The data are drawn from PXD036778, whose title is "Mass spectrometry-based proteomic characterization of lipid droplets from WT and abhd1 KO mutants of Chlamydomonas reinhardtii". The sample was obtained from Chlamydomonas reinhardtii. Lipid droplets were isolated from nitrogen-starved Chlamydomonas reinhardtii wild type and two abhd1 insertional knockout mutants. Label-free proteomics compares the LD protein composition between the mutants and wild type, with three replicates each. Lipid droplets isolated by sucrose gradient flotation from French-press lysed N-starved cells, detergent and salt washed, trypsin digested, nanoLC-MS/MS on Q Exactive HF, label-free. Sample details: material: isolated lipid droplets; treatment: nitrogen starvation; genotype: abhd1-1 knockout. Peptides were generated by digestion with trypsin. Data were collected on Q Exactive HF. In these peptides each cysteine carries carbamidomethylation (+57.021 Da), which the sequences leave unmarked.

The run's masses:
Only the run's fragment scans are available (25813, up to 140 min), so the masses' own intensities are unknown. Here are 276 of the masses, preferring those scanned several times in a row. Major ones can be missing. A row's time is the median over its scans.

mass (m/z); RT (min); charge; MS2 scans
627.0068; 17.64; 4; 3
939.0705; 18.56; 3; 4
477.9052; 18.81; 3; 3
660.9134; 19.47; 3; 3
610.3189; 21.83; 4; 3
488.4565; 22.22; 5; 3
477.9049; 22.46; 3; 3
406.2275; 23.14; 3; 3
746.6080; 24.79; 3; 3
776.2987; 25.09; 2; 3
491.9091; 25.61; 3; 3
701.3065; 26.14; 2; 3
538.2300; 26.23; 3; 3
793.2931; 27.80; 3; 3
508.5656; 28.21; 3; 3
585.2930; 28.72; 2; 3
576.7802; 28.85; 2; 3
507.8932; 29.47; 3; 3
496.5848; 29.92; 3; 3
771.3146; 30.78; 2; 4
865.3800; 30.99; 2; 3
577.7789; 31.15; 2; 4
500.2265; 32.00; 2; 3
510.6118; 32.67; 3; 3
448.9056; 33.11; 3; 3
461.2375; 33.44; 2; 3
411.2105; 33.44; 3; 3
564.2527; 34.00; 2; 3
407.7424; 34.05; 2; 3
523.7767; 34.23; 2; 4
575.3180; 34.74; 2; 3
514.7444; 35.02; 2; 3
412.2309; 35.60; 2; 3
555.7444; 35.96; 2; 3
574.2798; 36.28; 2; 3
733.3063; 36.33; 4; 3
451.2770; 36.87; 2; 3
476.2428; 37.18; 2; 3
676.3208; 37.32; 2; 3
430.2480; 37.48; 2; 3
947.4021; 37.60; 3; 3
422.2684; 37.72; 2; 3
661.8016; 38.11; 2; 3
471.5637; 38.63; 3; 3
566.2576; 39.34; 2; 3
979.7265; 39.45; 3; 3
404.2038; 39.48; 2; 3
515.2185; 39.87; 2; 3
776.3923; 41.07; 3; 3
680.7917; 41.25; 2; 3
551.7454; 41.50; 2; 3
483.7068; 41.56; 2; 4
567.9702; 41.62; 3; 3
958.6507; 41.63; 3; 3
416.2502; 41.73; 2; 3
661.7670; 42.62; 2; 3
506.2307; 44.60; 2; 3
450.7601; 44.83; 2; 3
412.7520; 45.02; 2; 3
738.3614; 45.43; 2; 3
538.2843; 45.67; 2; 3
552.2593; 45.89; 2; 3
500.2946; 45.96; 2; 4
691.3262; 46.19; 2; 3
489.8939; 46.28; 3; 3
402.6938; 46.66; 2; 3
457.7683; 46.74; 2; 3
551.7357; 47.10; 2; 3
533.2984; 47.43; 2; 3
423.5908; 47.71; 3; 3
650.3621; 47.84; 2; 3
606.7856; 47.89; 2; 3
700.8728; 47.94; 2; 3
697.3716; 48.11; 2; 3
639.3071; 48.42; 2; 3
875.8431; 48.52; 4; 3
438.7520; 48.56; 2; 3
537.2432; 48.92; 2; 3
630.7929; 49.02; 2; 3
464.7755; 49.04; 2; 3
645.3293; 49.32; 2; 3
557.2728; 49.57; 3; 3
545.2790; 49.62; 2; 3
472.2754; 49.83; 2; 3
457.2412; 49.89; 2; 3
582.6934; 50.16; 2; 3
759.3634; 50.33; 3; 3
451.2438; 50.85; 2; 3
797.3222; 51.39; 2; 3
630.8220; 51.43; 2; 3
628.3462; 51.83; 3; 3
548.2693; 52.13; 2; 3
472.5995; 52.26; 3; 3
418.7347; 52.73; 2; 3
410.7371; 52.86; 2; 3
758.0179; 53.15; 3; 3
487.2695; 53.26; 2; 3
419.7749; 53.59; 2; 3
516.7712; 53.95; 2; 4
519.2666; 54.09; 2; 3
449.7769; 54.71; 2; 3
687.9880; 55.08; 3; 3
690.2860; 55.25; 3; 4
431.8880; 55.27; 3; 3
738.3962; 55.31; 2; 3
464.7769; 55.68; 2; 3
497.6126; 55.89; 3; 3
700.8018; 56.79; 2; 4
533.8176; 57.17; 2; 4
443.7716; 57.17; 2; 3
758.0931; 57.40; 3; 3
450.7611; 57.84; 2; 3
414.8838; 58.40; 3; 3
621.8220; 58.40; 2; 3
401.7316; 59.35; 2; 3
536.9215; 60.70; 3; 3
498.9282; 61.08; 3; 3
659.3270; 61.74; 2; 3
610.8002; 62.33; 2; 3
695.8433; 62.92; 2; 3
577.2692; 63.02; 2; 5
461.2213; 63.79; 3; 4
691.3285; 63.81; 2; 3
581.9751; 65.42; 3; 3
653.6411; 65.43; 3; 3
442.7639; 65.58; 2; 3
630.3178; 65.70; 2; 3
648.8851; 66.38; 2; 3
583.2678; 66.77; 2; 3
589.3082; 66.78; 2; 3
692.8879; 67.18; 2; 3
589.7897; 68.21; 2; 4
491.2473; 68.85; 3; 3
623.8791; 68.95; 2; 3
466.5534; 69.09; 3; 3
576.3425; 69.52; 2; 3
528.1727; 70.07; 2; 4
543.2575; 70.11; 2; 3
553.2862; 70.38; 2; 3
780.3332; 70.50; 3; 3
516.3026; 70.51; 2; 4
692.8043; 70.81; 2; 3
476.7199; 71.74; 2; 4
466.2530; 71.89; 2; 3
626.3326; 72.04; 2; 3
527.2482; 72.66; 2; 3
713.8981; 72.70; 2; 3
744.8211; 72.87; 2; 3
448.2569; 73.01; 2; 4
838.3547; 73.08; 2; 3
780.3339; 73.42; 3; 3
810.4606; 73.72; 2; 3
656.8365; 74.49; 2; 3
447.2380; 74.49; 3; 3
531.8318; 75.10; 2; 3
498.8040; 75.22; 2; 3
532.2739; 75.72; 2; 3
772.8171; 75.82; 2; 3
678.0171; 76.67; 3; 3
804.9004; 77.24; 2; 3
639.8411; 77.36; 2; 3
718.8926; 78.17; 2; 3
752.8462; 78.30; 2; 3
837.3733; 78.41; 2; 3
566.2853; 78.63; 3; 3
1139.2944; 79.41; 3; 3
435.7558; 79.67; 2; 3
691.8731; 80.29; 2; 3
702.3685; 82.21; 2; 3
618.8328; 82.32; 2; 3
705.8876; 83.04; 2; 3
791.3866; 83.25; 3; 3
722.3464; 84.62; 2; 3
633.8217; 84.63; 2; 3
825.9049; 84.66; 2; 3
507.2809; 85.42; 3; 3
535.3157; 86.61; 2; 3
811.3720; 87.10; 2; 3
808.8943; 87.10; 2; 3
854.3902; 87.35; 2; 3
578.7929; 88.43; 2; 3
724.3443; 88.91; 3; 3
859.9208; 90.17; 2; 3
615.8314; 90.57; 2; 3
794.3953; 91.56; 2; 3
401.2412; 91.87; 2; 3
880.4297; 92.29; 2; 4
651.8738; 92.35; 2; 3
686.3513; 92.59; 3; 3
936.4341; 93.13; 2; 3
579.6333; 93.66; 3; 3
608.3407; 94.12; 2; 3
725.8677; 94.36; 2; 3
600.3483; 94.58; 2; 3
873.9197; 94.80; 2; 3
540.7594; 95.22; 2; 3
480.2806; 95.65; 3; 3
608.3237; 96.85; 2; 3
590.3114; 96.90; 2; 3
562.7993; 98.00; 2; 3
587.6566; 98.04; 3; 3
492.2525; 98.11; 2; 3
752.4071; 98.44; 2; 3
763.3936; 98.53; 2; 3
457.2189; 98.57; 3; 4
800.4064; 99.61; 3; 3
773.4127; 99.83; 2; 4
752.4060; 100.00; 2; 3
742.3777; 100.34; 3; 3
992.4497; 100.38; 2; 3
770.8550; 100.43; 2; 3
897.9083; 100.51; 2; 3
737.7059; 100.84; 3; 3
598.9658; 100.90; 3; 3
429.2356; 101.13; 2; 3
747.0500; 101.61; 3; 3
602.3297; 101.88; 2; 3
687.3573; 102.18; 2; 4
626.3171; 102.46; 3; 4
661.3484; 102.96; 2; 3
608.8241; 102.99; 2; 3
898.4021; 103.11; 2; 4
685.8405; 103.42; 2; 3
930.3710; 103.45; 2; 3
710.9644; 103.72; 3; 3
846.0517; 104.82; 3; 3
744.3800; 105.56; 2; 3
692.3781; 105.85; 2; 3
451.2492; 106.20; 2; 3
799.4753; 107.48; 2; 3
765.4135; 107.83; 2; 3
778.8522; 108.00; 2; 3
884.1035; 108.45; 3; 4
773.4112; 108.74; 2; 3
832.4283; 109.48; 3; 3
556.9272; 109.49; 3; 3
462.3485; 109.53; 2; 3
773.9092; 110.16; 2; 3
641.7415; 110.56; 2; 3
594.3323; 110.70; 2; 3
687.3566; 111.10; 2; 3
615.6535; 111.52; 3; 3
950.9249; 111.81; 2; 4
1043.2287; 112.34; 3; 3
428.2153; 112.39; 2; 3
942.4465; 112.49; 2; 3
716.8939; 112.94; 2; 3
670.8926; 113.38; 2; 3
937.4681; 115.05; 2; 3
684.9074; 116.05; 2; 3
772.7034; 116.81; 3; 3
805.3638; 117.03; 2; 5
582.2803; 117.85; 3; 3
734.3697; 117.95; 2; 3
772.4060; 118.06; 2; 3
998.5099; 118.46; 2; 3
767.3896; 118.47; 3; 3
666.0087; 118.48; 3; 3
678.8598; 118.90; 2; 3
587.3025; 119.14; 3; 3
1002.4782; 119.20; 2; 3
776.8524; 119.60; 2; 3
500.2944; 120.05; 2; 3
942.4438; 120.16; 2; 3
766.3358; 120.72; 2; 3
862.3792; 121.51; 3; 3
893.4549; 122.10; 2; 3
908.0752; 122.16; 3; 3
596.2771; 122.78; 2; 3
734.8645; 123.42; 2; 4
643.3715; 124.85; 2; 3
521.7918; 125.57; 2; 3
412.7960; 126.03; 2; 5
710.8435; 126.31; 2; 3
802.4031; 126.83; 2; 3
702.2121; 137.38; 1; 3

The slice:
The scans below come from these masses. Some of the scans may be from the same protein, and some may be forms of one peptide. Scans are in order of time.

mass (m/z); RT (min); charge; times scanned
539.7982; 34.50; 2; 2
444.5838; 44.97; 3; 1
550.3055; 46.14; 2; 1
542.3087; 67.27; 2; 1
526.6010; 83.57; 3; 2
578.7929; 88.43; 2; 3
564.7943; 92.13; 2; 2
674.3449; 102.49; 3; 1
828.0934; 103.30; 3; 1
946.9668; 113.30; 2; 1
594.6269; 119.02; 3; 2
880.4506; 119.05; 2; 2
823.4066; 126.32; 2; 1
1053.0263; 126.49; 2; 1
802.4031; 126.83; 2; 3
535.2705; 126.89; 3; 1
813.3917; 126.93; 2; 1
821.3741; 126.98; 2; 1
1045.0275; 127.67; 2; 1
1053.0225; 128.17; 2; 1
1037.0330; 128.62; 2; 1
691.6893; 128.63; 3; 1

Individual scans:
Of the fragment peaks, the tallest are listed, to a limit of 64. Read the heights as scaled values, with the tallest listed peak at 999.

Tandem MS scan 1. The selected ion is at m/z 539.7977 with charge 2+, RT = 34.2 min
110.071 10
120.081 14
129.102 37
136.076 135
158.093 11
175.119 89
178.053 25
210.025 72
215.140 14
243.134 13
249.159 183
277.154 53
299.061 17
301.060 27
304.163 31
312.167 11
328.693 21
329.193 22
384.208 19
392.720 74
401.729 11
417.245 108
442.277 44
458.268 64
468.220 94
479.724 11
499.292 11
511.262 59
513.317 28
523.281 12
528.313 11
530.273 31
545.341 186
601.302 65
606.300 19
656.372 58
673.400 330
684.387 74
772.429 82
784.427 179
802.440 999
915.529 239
Likeliest peptide: YLEQKLER (0.99)
From: Betaine lipid synthase (BTA1, Q6DN05)
Annotated peaks:
175.119 y1
304.163 y2
417.245 y3
545.341 y4
673.400 y5
802.440 y6
401.729 y6^2+
915.529 y7
458.268 y7^2+
277.154 b2
158.093 y1-NH3
528.313 y4-NH3
656.372 y5-NH3
328.693 y5-NH3^2+
784.427 y6-H2O
392.720 y6-H2O^2+
249.159 a2
215.140 internal LE-CO
243.134 internal LE
499.292 internal LEQK
136.076 immonium Y

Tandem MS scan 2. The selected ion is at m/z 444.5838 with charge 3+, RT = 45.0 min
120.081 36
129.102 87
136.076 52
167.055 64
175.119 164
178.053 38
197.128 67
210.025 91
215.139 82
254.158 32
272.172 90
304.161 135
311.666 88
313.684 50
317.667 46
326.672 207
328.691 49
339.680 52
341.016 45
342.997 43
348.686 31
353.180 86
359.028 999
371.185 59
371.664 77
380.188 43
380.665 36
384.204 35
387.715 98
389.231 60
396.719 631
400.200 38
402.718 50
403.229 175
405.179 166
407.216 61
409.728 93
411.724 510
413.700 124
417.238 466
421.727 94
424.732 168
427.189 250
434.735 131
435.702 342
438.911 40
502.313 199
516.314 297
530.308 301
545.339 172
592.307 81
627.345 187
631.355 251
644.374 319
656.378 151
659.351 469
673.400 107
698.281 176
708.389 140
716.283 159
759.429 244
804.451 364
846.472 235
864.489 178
Compared with scan 1, this peptide measures about 253.15 Da heavier. The peaks in common include scan 1's y1, y2, y4 and y5. Shifted by that mass: that scan's b2 to 530.308 (b4 here).
Likeliest peptide: [Delta:H(2)C(2)]-RAYLEQKLER (0.75); other (0.25)
From: Betaine lipid synthase (BTA1, Q6DN05), if the peptide is right
Annotated peaks:
175.119 y1
304.161 y2
545.339 y4
673.400 y5
254.158 b2
530.308 b4
659.351 b5
656.378 y5-NH3
328.691 y5-NH3^2+
400.200 b3-NH3
389.231 a3
502.313 a4
631.355 a5
438.911 p-NH3^3+
136.076 immonium Y

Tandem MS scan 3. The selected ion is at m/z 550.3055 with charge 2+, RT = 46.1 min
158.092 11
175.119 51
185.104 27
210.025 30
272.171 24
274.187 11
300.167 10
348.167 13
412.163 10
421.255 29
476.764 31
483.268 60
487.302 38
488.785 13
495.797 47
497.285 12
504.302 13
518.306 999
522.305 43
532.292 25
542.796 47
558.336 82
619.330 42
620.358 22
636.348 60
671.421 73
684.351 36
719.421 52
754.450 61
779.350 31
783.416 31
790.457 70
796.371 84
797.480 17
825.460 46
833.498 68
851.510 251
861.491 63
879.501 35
Likeliest peptide: [Formyl]-RPM[Oxidation]LAAVAAR (0.40); other (0.60)
From: Betaine lipid synthase (BTA1, Q6DN05), if the peptide is right
Annotated peaks:
175.119 y1
487.302 y5
558.336 y6
671.421 y7
185.104 b1
684.351 b6
783.416 b7
158.092 y1-NH3
300.167 y3-NH3
851.510 y9-CH4SO
412.163 b3-NH3
719.421 b7-CH4SO
790.457 b8-CH4SO
861.491 b9-CH4SO
518.306 p-CH4SO^2+

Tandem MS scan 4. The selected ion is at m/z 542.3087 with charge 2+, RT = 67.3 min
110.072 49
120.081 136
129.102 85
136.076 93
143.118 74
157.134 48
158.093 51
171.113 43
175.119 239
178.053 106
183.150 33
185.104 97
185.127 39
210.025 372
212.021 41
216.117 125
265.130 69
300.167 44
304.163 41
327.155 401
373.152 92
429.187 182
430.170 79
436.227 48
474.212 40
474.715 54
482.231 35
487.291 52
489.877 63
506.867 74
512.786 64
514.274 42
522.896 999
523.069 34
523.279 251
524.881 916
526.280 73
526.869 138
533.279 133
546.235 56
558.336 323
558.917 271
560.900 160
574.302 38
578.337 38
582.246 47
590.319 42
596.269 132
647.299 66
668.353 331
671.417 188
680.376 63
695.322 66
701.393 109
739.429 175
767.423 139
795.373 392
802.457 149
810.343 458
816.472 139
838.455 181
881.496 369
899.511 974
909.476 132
Likeliest peptide: [Formyl]-RPMLAAVAAR (0.80); other (0.20)
From: Betaine lipid synthase (BTA1, Q6DN05), if the peptide is right
Annotated peaks:
175.119 y1
487.291 y5
558.336 y6
671.417 y7
802.457 y8
899.511 y9
185.104 b1
526.280 b4
668.353 b6
767.423 b7
838.455 b8
158.093 y1-NH3
300.167 y3-NH3
265.130 b2-NH3
739.429 a7

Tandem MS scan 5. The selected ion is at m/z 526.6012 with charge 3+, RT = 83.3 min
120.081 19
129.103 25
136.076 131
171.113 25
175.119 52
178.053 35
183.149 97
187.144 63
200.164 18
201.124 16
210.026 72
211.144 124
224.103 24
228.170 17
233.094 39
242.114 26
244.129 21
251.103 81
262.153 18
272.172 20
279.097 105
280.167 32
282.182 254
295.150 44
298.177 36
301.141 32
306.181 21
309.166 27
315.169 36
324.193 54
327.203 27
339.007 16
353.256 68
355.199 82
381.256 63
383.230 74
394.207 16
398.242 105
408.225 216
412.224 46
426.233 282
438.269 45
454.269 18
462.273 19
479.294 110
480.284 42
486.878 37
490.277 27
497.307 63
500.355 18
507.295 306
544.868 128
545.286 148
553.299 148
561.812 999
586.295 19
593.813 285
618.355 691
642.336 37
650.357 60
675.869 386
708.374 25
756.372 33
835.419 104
Likeliest peptide: YDLPLRQM[Oxidation]PWSR (0.90)
From: Betaine lipid synthase (BTA1, Q6DN05)
Annotated peaks:
175.119 y1
262.153 y2
545.286 y4
593.813 y9^2+
650.357 y10^2+
279.097 b2
561.812 y9-CH4SO^2+
618.355 y10-CH4SO^2+
251.103 a2
136.076 immonium Y

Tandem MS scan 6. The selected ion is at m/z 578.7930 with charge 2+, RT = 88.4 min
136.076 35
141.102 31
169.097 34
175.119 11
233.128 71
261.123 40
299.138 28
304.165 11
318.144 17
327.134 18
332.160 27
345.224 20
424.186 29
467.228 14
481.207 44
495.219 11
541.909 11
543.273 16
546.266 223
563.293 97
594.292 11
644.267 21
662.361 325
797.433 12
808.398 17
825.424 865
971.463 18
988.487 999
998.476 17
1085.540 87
Likeliest peptide: APYYVW[Dioxidation]IGR (0.90)
From: Betaine lipid synthase (BTA1, Q6DN05)
Annotated peaks:
175.119 y1
345.224 y3
563.293 y4
662.361 y5
825.424 y6
988.487 y7
1085.540 y8
543.273 y8^2+
169.097 b2
332.160 b3
495.219 b4
594.292 b5
546.266 y4-NH3
808.398 y6-NH3
971.463 y7-NH3
141.102 a2
304.165 a3
467.228 a4
233.128 internal PY-CO
261.123 internal PY
299.138 internal YY-CO
318.144 internal VW[Dioxidation]
327.134 internal YY
424.186 internal PYY
481.207 internal YVW[Dioxidation]
644.267 internal YYVW[Dioxidation]
136.076 immonium Y

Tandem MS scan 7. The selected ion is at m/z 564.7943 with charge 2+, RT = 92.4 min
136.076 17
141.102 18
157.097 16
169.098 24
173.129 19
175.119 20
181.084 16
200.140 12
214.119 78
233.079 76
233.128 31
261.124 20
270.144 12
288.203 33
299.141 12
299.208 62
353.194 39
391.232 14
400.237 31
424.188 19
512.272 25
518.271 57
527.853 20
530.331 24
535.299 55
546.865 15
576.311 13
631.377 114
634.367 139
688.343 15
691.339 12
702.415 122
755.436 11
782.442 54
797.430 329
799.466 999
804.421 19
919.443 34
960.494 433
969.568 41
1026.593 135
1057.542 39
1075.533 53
Relative to scan 6, this peptide measures about 28.00 Da lighter. Recurring here: scan 6's b2 and y1. Shifted by that mass: that scan's y4 to 535.299, y5 to 634.367, y6 to 797.430, y7 to 960.494, y8 to 1057.542.
Likeliest peptide: APYYVW[Trp->Kynurenin]IGR (0.85); other (0.15)
From: Betaine lipid synthase (BTA1, Q6DN05)
Annotated peaks:
175.119 y1
535.299 y4
634.367 y5
797.430 y6
960.494 y7
1057.542 y8
169.098 b2
518.271 y4-NH3
141.102 a2
424.188 internal PYY
136.076 immonium Y

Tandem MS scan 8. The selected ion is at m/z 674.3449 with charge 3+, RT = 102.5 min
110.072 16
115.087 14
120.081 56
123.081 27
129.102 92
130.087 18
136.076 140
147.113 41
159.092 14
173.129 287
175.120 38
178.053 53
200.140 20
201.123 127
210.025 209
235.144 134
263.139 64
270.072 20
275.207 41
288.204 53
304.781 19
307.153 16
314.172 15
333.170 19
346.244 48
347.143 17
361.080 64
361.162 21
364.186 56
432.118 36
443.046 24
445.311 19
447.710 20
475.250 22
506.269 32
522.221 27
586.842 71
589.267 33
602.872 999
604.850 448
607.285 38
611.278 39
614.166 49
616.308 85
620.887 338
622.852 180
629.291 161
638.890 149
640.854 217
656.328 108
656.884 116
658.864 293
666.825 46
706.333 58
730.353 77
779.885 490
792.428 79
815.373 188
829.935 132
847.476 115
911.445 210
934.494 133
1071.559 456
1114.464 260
Likeliest peptide: SIYVVDLCHSLCEVAKK (0.99)
From: Betaine lipid synthase (BTA1, Q6DN05)
Annotated peaks:
147.113 y1
275.207 y2
346.244 y3
445.311 y4
847.476 y7
934.494 y8
1071.559 y9
616.308 y10^2+
730.353 y12^2+
779.885 y13^2+
201.123 b2
364.186 b3
129.102 y1-H2O
130.087 y1-NH3
607.285 y10-H2O^2+
173.129 a2
314.172 internal VVD
110.072 immonium H
136.076 immonium Y

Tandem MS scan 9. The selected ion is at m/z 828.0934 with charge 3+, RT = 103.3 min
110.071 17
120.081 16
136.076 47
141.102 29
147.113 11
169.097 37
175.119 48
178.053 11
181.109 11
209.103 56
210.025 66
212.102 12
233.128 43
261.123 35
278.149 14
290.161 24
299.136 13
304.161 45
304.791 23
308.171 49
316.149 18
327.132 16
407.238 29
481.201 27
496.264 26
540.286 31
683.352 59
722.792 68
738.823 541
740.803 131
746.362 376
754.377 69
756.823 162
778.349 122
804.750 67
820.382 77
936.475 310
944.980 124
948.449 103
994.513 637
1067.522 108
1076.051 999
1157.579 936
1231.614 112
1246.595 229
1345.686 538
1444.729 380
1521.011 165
Likeliest peptide: APYYVW[Dioxidation]IGRLPSVGHALHEER (0.80); other (0.20)
From: Betaine lipid synthase (BTA1, Q6DN05), if the peptide is right
Annotated peaks:
175.119 y1
304.161 y2
683.352 y5
754.377 y6
948.449 y8
1231.614 y11
944.980 y16^2+
994.513 y17^2+
1076.051 y18^2+
1157.579 y19^2+
169.097 b2
936.475 y16-NH3^2+
1067.522 y18-NH3^2+
141.102 a2
181.109 internal HA-CO
209.103 internal HA
233.128 internal PY-CO
261.123 internal PY
299.136 internal YY-CO
327.132 internal YY
110.071 immonium H
136.076 immonium Y

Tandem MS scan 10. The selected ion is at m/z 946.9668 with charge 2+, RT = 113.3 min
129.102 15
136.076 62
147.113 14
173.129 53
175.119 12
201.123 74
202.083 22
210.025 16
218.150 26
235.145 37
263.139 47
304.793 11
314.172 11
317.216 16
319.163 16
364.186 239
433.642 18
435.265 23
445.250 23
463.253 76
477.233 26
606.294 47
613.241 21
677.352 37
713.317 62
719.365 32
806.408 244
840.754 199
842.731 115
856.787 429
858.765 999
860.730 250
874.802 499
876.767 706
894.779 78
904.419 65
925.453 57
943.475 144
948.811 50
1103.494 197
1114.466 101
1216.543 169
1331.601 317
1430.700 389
Against scan 8, the neutral mass is about 128.09 Da lighter. The peaks in common include scan 8's b2, b3 and y1. Moved by the same mass: scan 8's y3 to 218.150 (y2 here), y4 to 317.216 (y3 here), y7 to 719.365 (y6 here), y8 to 806.408 (y7 here), y9 to 943.475 (y8 here).
Likeliest peptide: SIYVVDLCHSLCEVAK (0.99)
From: Betaine lipid synthase (BTA1, Q6DN05)
Annotated peaks:
147.113 y1
218.150 y2
317.216 y3
606.294 y5
719.365 y6
806.408 y7
943.475 y8
1103.494 y9
1331.601 y11
1430.700 y12
201.123 b2
364.186 b3
463.253 b4
677.352 b6
129.102 y1-H2O
925.453 y8-H2O
445.250 b4-H2O
173.129 a2
314.172 internal VVD
477.233 internal YVVD
136.076 immonium Y

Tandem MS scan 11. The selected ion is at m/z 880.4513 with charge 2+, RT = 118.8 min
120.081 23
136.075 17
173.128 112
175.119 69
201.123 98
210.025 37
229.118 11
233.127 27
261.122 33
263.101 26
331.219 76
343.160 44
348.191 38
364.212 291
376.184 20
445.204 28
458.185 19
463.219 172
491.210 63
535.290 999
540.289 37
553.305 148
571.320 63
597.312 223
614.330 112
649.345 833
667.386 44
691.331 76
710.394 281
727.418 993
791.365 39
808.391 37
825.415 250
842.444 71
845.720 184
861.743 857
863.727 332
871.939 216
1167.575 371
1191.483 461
Likeliest peptide: SIFDIDNIDIGPERR (0.99)
From: Betaine lipid synthase (BTA1, Q6DN05)
Annotated peaks:
175.119 y1
331.219 y2
614.330 y5
727.418 y6
842.444 y7
535.290 y9^2+
649.345 y11^2+
201.123 b2
348.191 b3
463.219 b4
691.331 b6
540.289 y4-NH3
597.312 y5-NH3
710.394 y6-NH3
825.415 y7-NH3
1167.575 y10-NH3
445.204 b4-H2O
173.128 a2
871.939 p-NH3^2+
229.118 internal DI
263.101 internal FD
343.160 internal IDN
376.184 internal IFD
458.185 internal DIDN
491.210 internal FDID
120.081 immonium F

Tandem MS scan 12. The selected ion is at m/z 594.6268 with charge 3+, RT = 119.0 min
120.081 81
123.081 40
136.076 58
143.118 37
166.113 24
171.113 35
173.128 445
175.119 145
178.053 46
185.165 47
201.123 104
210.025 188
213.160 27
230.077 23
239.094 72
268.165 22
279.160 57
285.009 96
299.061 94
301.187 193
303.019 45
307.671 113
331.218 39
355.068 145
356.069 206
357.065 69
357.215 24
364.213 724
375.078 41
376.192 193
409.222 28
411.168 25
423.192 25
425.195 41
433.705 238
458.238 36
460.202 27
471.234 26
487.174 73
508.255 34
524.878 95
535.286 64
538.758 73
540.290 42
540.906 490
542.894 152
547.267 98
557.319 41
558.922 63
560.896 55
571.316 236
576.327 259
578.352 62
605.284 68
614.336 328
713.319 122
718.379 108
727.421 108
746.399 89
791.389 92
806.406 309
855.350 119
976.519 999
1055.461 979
Against scan 11, the neutral mass is about 21.97 Da heavier. Shared peaks include that scan's b2, y1, y2, y5, y6 and y9^2+.
Likeliest peptide: SIFDIDNIDIGPERR, carrying a sodium ion in place of a proton (+21.982 Da) at an undetermined site (0.90)
From: Betaine lipid synthase (BTA1, Q6DN05)
Annotated peaks:
175.119 y1
331.218 y2
166.113 y2^2+
557.319 y4
279.160 y4^2+
614.336 y5
307.671 y5^2+
727.421 y6
364.213 y6^2+
535.286 y9^2+
791.389 y13^2+
201.123 b2
713.319 b6
1055.461 b9
540.290 y4-NH3
173.128 a2
268.165 internal IGP
120.081 immonium F

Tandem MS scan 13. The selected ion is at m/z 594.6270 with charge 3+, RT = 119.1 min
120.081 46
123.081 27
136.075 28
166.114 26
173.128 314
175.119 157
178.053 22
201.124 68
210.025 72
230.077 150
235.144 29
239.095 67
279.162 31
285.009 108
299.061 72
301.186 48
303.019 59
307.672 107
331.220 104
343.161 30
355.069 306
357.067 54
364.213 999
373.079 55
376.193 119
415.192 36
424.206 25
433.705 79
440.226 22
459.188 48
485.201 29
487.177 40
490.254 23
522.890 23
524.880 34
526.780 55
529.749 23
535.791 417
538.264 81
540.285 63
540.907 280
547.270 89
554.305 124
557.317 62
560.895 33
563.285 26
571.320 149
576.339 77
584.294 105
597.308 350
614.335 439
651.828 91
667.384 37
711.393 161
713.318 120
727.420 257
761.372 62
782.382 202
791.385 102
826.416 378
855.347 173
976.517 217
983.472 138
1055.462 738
The same precursor as scan 12 and at about the same time. Shared peaks include that scan's y2^2+, y4, y4^2+, y5, y5^2+, y6, y6^2+ and y13^2+.
Likeliest peptide: SIFDIDNIDIGPERR with a sodium ion in place of a proton (+21.982 Da); the site is not settled (0.90)
From: Betaine lipid synthase (BTA1, Q6DN05)
Annotated peaks:
175.119 y1
331.220 y2
166.114 y2^2+
557.317 y4
279.162 y4^2+
614.335 y5
307.672 y5^2+
727.420 y6
364.213 y6^2+
791.385 y13^2+
201.124 b2
485.201 b4
1055.462 b9
540.285 y4-NH3
597.308 y5-NH3
526.780 y9-NH3^2+
584.294 y10-NH3^2+
782.382 y13-H2O^2+
173.128 a2
230.077 internal DN
343.161 internal IDN
440.226 internal GPER
120.081 immonium F

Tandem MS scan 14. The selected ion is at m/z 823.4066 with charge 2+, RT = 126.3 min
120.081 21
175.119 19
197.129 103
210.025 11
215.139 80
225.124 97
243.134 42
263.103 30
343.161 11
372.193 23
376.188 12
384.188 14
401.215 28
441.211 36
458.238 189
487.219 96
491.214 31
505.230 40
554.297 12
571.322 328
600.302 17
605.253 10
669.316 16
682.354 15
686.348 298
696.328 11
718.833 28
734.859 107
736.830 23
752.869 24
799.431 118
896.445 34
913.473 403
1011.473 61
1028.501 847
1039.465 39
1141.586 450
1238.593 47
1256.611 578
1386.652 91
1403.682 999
Likeliest peptide: [Acetyl]-SIFDIDNIDIGPER (0.65); other (0.35)
From: Betaine lipid synthase (BTA1, Q6DN05), if the peptide is right
Annotated peaks:
175.119 y1
401.215 y3
458.238 y4
571.322 y5
686.348 y6
799.431 y7
913.473 y8
1028.501 y9
1141.586 y10
1256.611 y11
1403.682 y12
243.134 b2
505.230 b4
384.188 y3-NH3
441.211 y4-NH3
554.297 y5-NH3
669.316 y6-NH3
896.445 y8-NH3
1011.473 y9-NH3
1238.593 y11-H2O
1386.652 y12-NH3
225.124 b2-H2O
372.193 b3-H2O
487.219 b4-H2O
600.302 b5-H2O
215.139 a2
263.103 internal FD
343.161 internal IDN
376.188 internal IFD
491.214 internal FDID
120.081 immonium F

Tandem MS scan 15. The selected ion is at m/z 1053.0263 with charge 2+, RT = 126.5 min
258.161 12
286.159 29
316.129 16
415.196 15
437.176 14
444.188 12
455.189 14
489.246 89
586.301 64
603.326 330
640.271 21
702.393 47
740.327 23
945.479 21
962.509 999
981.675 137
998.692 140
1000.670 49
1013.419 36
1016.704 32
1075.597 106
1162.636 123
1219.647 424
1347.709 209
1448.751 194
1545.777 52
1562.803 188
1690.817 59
Likeliest peptide: VWEQNTQGSIPYVPW[Dioxidation]LR (0.85); other (0.15)
From: Betaine lipid synthase (BTA1, Q6DN05)
Annotated peaks:
603.326 y4
702.393 y5
962.509 y7
1075.597 y8
1162.636 y9
1219.647 y10
1347.709 y11
1448.751 y12
1562.803 y13
286.159 b2
415.196 b3
489.246 y3-NH3
586.301 y4-NH3
945.479 y7-NH3
1545.777 y13-NH3
640.271 b5-NH3
258.161 a2
316.129 internal WE
444.188 internal WEQ

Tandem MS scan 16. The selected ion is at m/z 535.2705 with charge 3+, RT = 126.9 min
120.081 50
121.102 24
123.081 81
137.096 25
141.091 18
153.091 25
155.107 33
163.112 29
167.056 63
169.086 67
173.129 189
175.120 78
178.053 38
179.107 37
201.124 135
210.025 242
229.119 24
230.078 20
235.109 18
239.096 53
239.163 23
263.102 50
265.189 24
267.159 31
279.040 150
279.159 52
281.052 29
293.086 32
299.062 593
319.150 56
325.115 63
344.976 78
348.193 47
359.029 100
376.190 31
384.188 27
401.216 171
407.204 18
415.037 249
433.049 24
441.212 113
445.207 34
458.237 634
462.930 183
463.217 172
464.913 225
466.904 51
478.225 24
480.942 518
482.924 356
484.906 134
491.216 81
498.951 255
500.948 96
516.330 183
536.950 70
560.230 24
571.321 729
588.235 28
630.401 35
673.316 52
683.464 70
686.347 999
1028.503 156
Relative to scan 11, the neutral mass is about 156.10 Da lighter. Recurring here: that scan's b2, b3, b4 and y1. Shifted by that mass: that scan's y5 to 458.237 (y4 here), y6 to 571.321 (y5 here), y7 to 686.347 (y6 here).
Likeliest peptide: SIFDIDNIDIGPER (0.99)
From: Betaine lipid synthase (BTA1, Q6DN05)
Annotated peaks:
175.120 y1
401.216 y3
458.237 y4
571.321 y5
686.347 y6
1028.503 y9
201.124 b2
348.193 b3
463.217 b4
384.188 y3-NH3
441.212 y4-NH3
445.207 b4-H2O
673.316 b6-H2O
173.129 a2
229.119 internal DI
230.078 internal DN
235.109 internal FD-CO
263.102 internal FD
376.190 internal IFD
491.216 internal FDID
120.081 immonium F

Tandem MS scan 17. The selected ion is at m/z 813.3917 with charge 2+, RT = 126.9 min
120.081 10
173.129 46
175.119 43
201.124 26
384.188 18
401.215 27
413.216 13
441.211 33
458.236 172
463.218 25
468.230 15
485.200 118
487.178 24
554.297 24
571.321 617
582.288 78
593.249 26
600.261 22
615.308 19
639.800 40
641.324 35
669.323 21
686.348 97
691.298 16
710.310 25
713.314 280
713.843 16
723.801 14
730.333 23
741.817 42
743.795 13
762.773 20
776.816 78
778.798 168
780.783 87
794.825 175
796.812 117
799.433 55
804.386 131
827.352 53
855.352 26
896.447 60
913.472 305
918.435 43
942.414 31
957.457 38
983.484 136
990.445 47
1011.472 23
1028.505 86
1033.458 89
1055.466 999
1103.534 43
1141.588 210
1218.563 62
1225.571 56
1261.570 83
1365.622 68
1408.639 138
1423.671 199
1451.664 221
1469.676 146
Against scan 16, this peptide measures about 21.98 Da heavier. The peaks in common include scan 16's b2, y1, y3, y4, y5, y6 and y9. Shifted by that mass: that scan's b4 to 485.200.
Likeliest peptide: SIFDIDNIDIGPER with a sodium ion in place of a proton (+21.982 Da); the site is not settled (0.90)
From: Betaine lipid synthase (BTA1, Q6DN05)
Annotated peaks:
175.119 y1
401.215 y3
458.236 y4
571.321 y5
686.348 y6
799.433 y7
913.472 y8
1028.505 y9
1141.588 y10
639.800 y11^2+
201.124 b2
485.200 b4
713.314 b6
827.352 b7
1055.466 b9
1225.571 b11
1451.664 b13
384.188 y3-NH3
441.211 y4-NH3
554.297 y5-NH3
669.323 y6-NH3
896.447 y8-NH3
1011.472 y9-NH3
1261.570 y11-NH3
1408.639 y12-NH3
173.129 a2
1423.671 a13
804.386 p-H2O^2+
120.081 immonium F

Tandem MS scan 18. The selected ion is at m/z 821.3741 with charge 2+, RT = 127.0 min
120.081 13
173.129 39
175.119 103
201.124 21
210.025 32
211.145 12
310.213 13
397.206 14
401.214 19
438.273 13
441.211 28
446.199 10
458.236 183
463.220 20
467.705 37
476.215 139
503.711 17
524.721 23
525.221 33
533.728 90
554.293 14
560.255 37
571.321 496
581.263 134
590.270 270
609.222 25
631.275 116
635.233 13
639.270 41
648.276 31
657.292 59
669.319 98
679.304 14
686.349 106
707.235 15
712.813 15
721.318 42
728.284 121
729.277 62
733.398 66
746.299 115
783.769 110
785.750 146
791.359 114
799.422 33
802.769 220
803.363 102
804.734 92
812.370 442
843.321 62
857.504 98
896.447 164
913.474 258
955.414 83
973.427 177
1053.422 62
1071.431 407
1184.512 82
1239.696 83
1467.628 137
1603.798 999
Relative to scan 16, this peptide measures about 37.94 Da heavier. Shared peaks include scan 16's b2, b4, y1, y3, y4, y5 and y6.
Likeliest peptide: SIFDIDNIDIGPER with a calcium ion in place of two protons (+37.947 Da); the site is not settled (0.90)
From: Betaine lipid synthase (BTA1, Q6DN05)
Annotated peaks:
175.119 y1
401.214 y3
458.236 y4
571.321 y5
686.349 y6
913.474 y8
533.728 y9^2+
590.270 y10^2+
721.318 y12^2+
201.124 b2
463.220 b4
729.277 b6
843.321 b7
1071.431 b9
1184.512 b10
1467.628 b13
441.211 y4-NH3
554.293 y5-NH3
669.319 y6-NH3
896.447 y8-NH3
524.721 y9-H2O^2+
581.263 y10-H2O^2+
639.270 y11-NH3^2+
1053.422 b9-H2O
173.129 a2
812.370 p-H2O^2+
397.206 internal IGPE
120.081 immonium F

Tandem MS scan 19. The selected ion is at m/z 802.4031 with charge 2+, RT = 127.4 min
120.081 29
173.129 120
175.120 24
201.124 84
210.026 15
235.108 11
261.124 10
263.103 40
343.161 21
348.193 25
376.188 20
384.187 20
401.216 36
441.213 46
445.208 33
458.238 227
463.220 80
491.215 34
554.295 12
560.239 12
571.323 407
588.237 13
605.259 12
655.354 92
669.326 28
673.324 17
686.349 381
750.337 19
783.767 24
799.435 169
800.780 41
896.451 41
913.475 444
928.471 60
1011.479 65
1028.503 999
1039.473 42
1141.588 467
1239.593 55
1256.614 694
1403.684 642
Same neutral mass as scan 16, at another charge and at about the same time. Recurring here: scan 16's b3, b4, y1, y3, y4, y5, y6 and y9.
Likeliest peptide: SIFDIDNIDIGPER (0.99)
From: Betaine lipid synthase (BTA1, Q6DN05)
Annotated peaks:
175.120 y1
401.216 y3
458.238 y4
571.323 y5
686.349 y6
799.435 y7
913.475 y8
1028.503 y9
1141.588 y10
1256.614 y11
1403.684 y12
201.124 b2
348.193 b3
463.220 b4
384.187 y3-NH3
441.213 y4-NH3
554.295 y5-NH3
669.326 y6-NH3
896.451 y8-NH3
1011.479 y9-NH3
1239.593 y11-NH3
445.208 b4-H2O
673.324 b6-H2O
173.129 a2
235.108 internal FD-CO
263.103 internal FD
343.161 internal IDN
376.188 internal IFD
491.215 internal FDID
120.081 immonium F

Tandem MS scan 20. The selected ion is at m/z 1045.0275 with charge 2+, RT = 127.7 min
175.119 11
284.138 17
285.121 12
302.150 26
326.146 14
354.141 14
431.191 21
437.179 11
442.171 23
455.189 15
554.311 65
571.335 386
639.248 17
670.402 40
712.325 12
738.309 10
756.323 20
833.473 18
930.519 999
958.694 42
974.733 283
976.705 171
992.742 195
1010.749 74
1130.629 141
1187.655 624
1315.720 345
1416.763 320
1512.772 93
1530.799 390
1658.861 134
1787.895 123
Likeliest peptide: VW[Oxidation]EQNTQGSIPYVPWLR (0.75); other (0.25)
From: Betaine lipid synthase (BTA1, Q6DN05), if the peptide is right
Annotated peaks:
175.119 y1
571.335 y4
670.402 y5
833.473 y6
930.519 y7
1130.629 y9
1187.655 y10
1315.720 y11
1416.763 y12
1530.799 y13
1658.861 y14
1787.895 y15
302.150 b2
431.191 b3
554.311 y4-NH3
284.138 b2-H2O
756.323 b6-H2O

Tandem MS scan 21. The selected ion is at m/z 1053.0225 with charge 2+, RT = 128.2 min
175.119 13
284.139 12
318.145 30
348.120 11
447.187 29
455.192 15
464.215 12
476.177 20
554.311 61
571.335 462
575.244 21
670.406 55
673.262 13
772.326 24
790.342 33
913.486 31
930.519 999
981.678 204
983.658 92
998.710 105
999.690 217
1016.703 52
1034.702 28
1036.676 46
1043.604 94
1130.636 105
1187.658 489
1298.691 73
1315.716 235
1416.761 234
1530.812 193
Likeliest peptide: VW[Dioxidation]EQNTQGSIPYVPWLR (0.90)
From: Betaine lipid synthase (BTA1, Q6DN05)
Annotated peaks:
175.119 y1
571.335 y4
670.406 y5
930.519 y7
1043.604 y8
1130.636 y9
1187.658 y10
1315.716 y11
1416.761 y12
1530.812 y13
318.145 b2
447.187 b3
575.244 b4
790.342 b6
554.311 y4-NH3
913.486 y7-NH3
1298.691 y11-NH3
772.326 b6-H2O
284.139 internal PW
348.120 internal W[Dioxidation]E
476.177 internal W[Dioxidation]EQ

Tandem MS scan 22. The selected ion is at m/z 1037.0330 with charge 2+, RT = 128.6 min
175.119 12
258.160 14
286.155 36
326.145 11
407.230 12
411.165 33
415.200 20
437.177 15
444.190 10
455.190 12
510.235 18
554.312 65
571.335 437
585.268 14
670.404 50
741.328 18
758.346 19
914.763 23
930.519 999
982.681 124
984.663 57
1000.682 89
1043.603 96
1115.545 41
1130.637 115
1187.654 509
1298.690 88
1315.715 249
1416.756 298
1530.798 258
Relative to scan 21, this peptide measures about 31.98 Da lighter. Shared peaks include scan 21's y5, y7, y8, y9, y10, y11, y12 and y13. Shifted by that mass: that scan's b3 to 415.200, b6 to 758.346.
Likeliest peptide: VWEQNTQGSIPYVPWLR (0.99)
From: Betaine lipid synthase (BTA1, Q6DN05)
Annotated peaks:
175.119 y1
571.335 y4
670.404 y5
930.519 y7
1043.603 y8
1130.637 y9
1187.654 y10
1315.715 y11
1416.756 y12
1530.798 y13
286.155 b2
415.200 b3
758.346 b6
554.312 y4-NH3
1298.690 y11-NH3
741.328 b6-NH3
258.160 a2
444.190 internal WEQ

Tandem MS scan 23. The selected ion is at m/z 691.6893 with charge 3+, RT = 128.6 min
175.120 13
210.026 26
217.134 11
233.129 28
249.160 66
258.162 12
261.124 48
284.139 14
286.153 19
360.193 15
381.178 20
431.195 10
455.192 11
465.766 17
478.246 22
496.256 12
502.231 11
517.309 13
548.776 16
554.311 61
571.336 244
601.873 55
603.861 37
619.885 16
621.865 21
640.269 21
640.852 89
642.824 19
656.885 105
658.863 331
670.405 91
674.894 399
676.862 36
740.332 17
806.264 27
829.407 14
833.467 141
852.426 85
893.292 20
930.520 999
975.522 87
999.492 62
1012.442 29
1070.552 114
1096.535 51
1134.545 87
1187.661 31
The same neutral mass as scan 22, in a different charge state and at about the same time. The peaks in common include scan 22's b2, y1, y4, y5, y7 and y10.
Likeliest peptide: VWEQNTQGSIPYVPWLR (0.90)
From: Betaine lipid synthase (BTA1, Q6DN05)
Annotated peaks:
175.120 y1
571.336 y4
670.405 y5
833.467 y6
930.520 y7
465.766 y7^2+
1187.661 y10
286.153 b2
554.311 y4-NH3
640.269 b5-NH3
740.332 b6-H2O
1012.442 b9-H2O
258.162 a2
233.129 internal PY-CO
261.124 internal PY
284.139 internal PW
360.193 internal PYV

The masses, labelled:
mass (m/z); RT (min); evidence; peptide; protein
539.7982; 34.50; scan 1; YLEQKLER; BTA1
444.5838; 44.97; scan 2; [Delta:H(2)C(2)]-RAYLEQKLER (uncertain); BTA1, if the peptide is right
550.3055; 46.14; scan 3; [Formyl]-RPM[Oxidation]LAAVAAR (only a guess); BTA1, if the peptide is right
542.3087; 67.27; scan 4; [Formyl]-RPMLAAVAAR (uncertain); BTA1, if the peptide is right
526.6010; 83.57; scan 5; YDLPLRQM[Oxidation]PWSR; BTA1
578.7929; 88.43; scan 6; APYYVW[Dioxidation]IGR; BTA1
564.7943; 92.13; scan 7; APYYVW[Trp->Kynurenin]IGR; BTA1
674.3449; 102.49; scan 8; SIYVVDLCHSLCEVAKK; BTA1
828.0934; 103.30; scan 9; APYYVW[Dioxidation]IGRLPSVGHALHEER (uncertain); BTA1, if the peptide is right
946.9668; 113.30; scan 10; SIYVVDLCHSLCEVAK; BTA1
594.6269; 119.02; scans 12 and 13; SIFDIDNIDIGPERR with a sodium ion in place of a proton (+21.982 Da) (unlocalised); BTA1
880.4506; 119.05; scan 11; SIFDIDNIDIGPERR; BTA1
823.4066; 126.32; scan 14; [Acetyl]-SIFDIDNIDIGPER (uncertain); BTA1, if the peptide is right
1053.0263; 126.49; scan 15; VWEQNTQGSIPYVPW[Dioxidation]LR; BTA1
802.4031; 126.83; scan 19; SIFDIDNIDIGPER; BTA1
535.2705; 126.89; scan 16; SIFDIDNIDIGPER; BTA1
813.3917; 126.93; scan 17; SIFDIDNIDIGPER with a sodium ion in place of a proton (+21.982 Da); the site is not settled; BTA1
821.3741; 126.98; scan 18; SIFDIDNIDIGPER with a calcium ion in place of two protons (+37.947 Da); the site is not settled; BTA1
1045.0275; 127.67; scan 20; VW[Oxidation]EQNTQGSIPYVPWLR (uncertain); BTA1, if the peptide is right
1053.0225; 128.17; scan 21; VW[Dioxidation]EQNTQGSIPYVPWLR; BTA1
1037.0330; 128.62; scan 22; VWEQNTQGSIPYVPWLR; BTA1
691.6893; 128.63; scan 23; VWEQNTQGSIPYVPWLR; BTA1

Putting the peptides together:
- Scans 1, 5, 6, 7, 8, 10, 11, 12, 13, 15, 16, 17, 18, 19, 21, 22 and 23: 8 peptides of Betaine lipid synthase (BTA1, Q6DN05). These scans cover residues 117-133, 203-214, 220-234 and 236-269 of its 666 residues. Scans 2, 3, 4, 9, 14 and 20 may belong here too.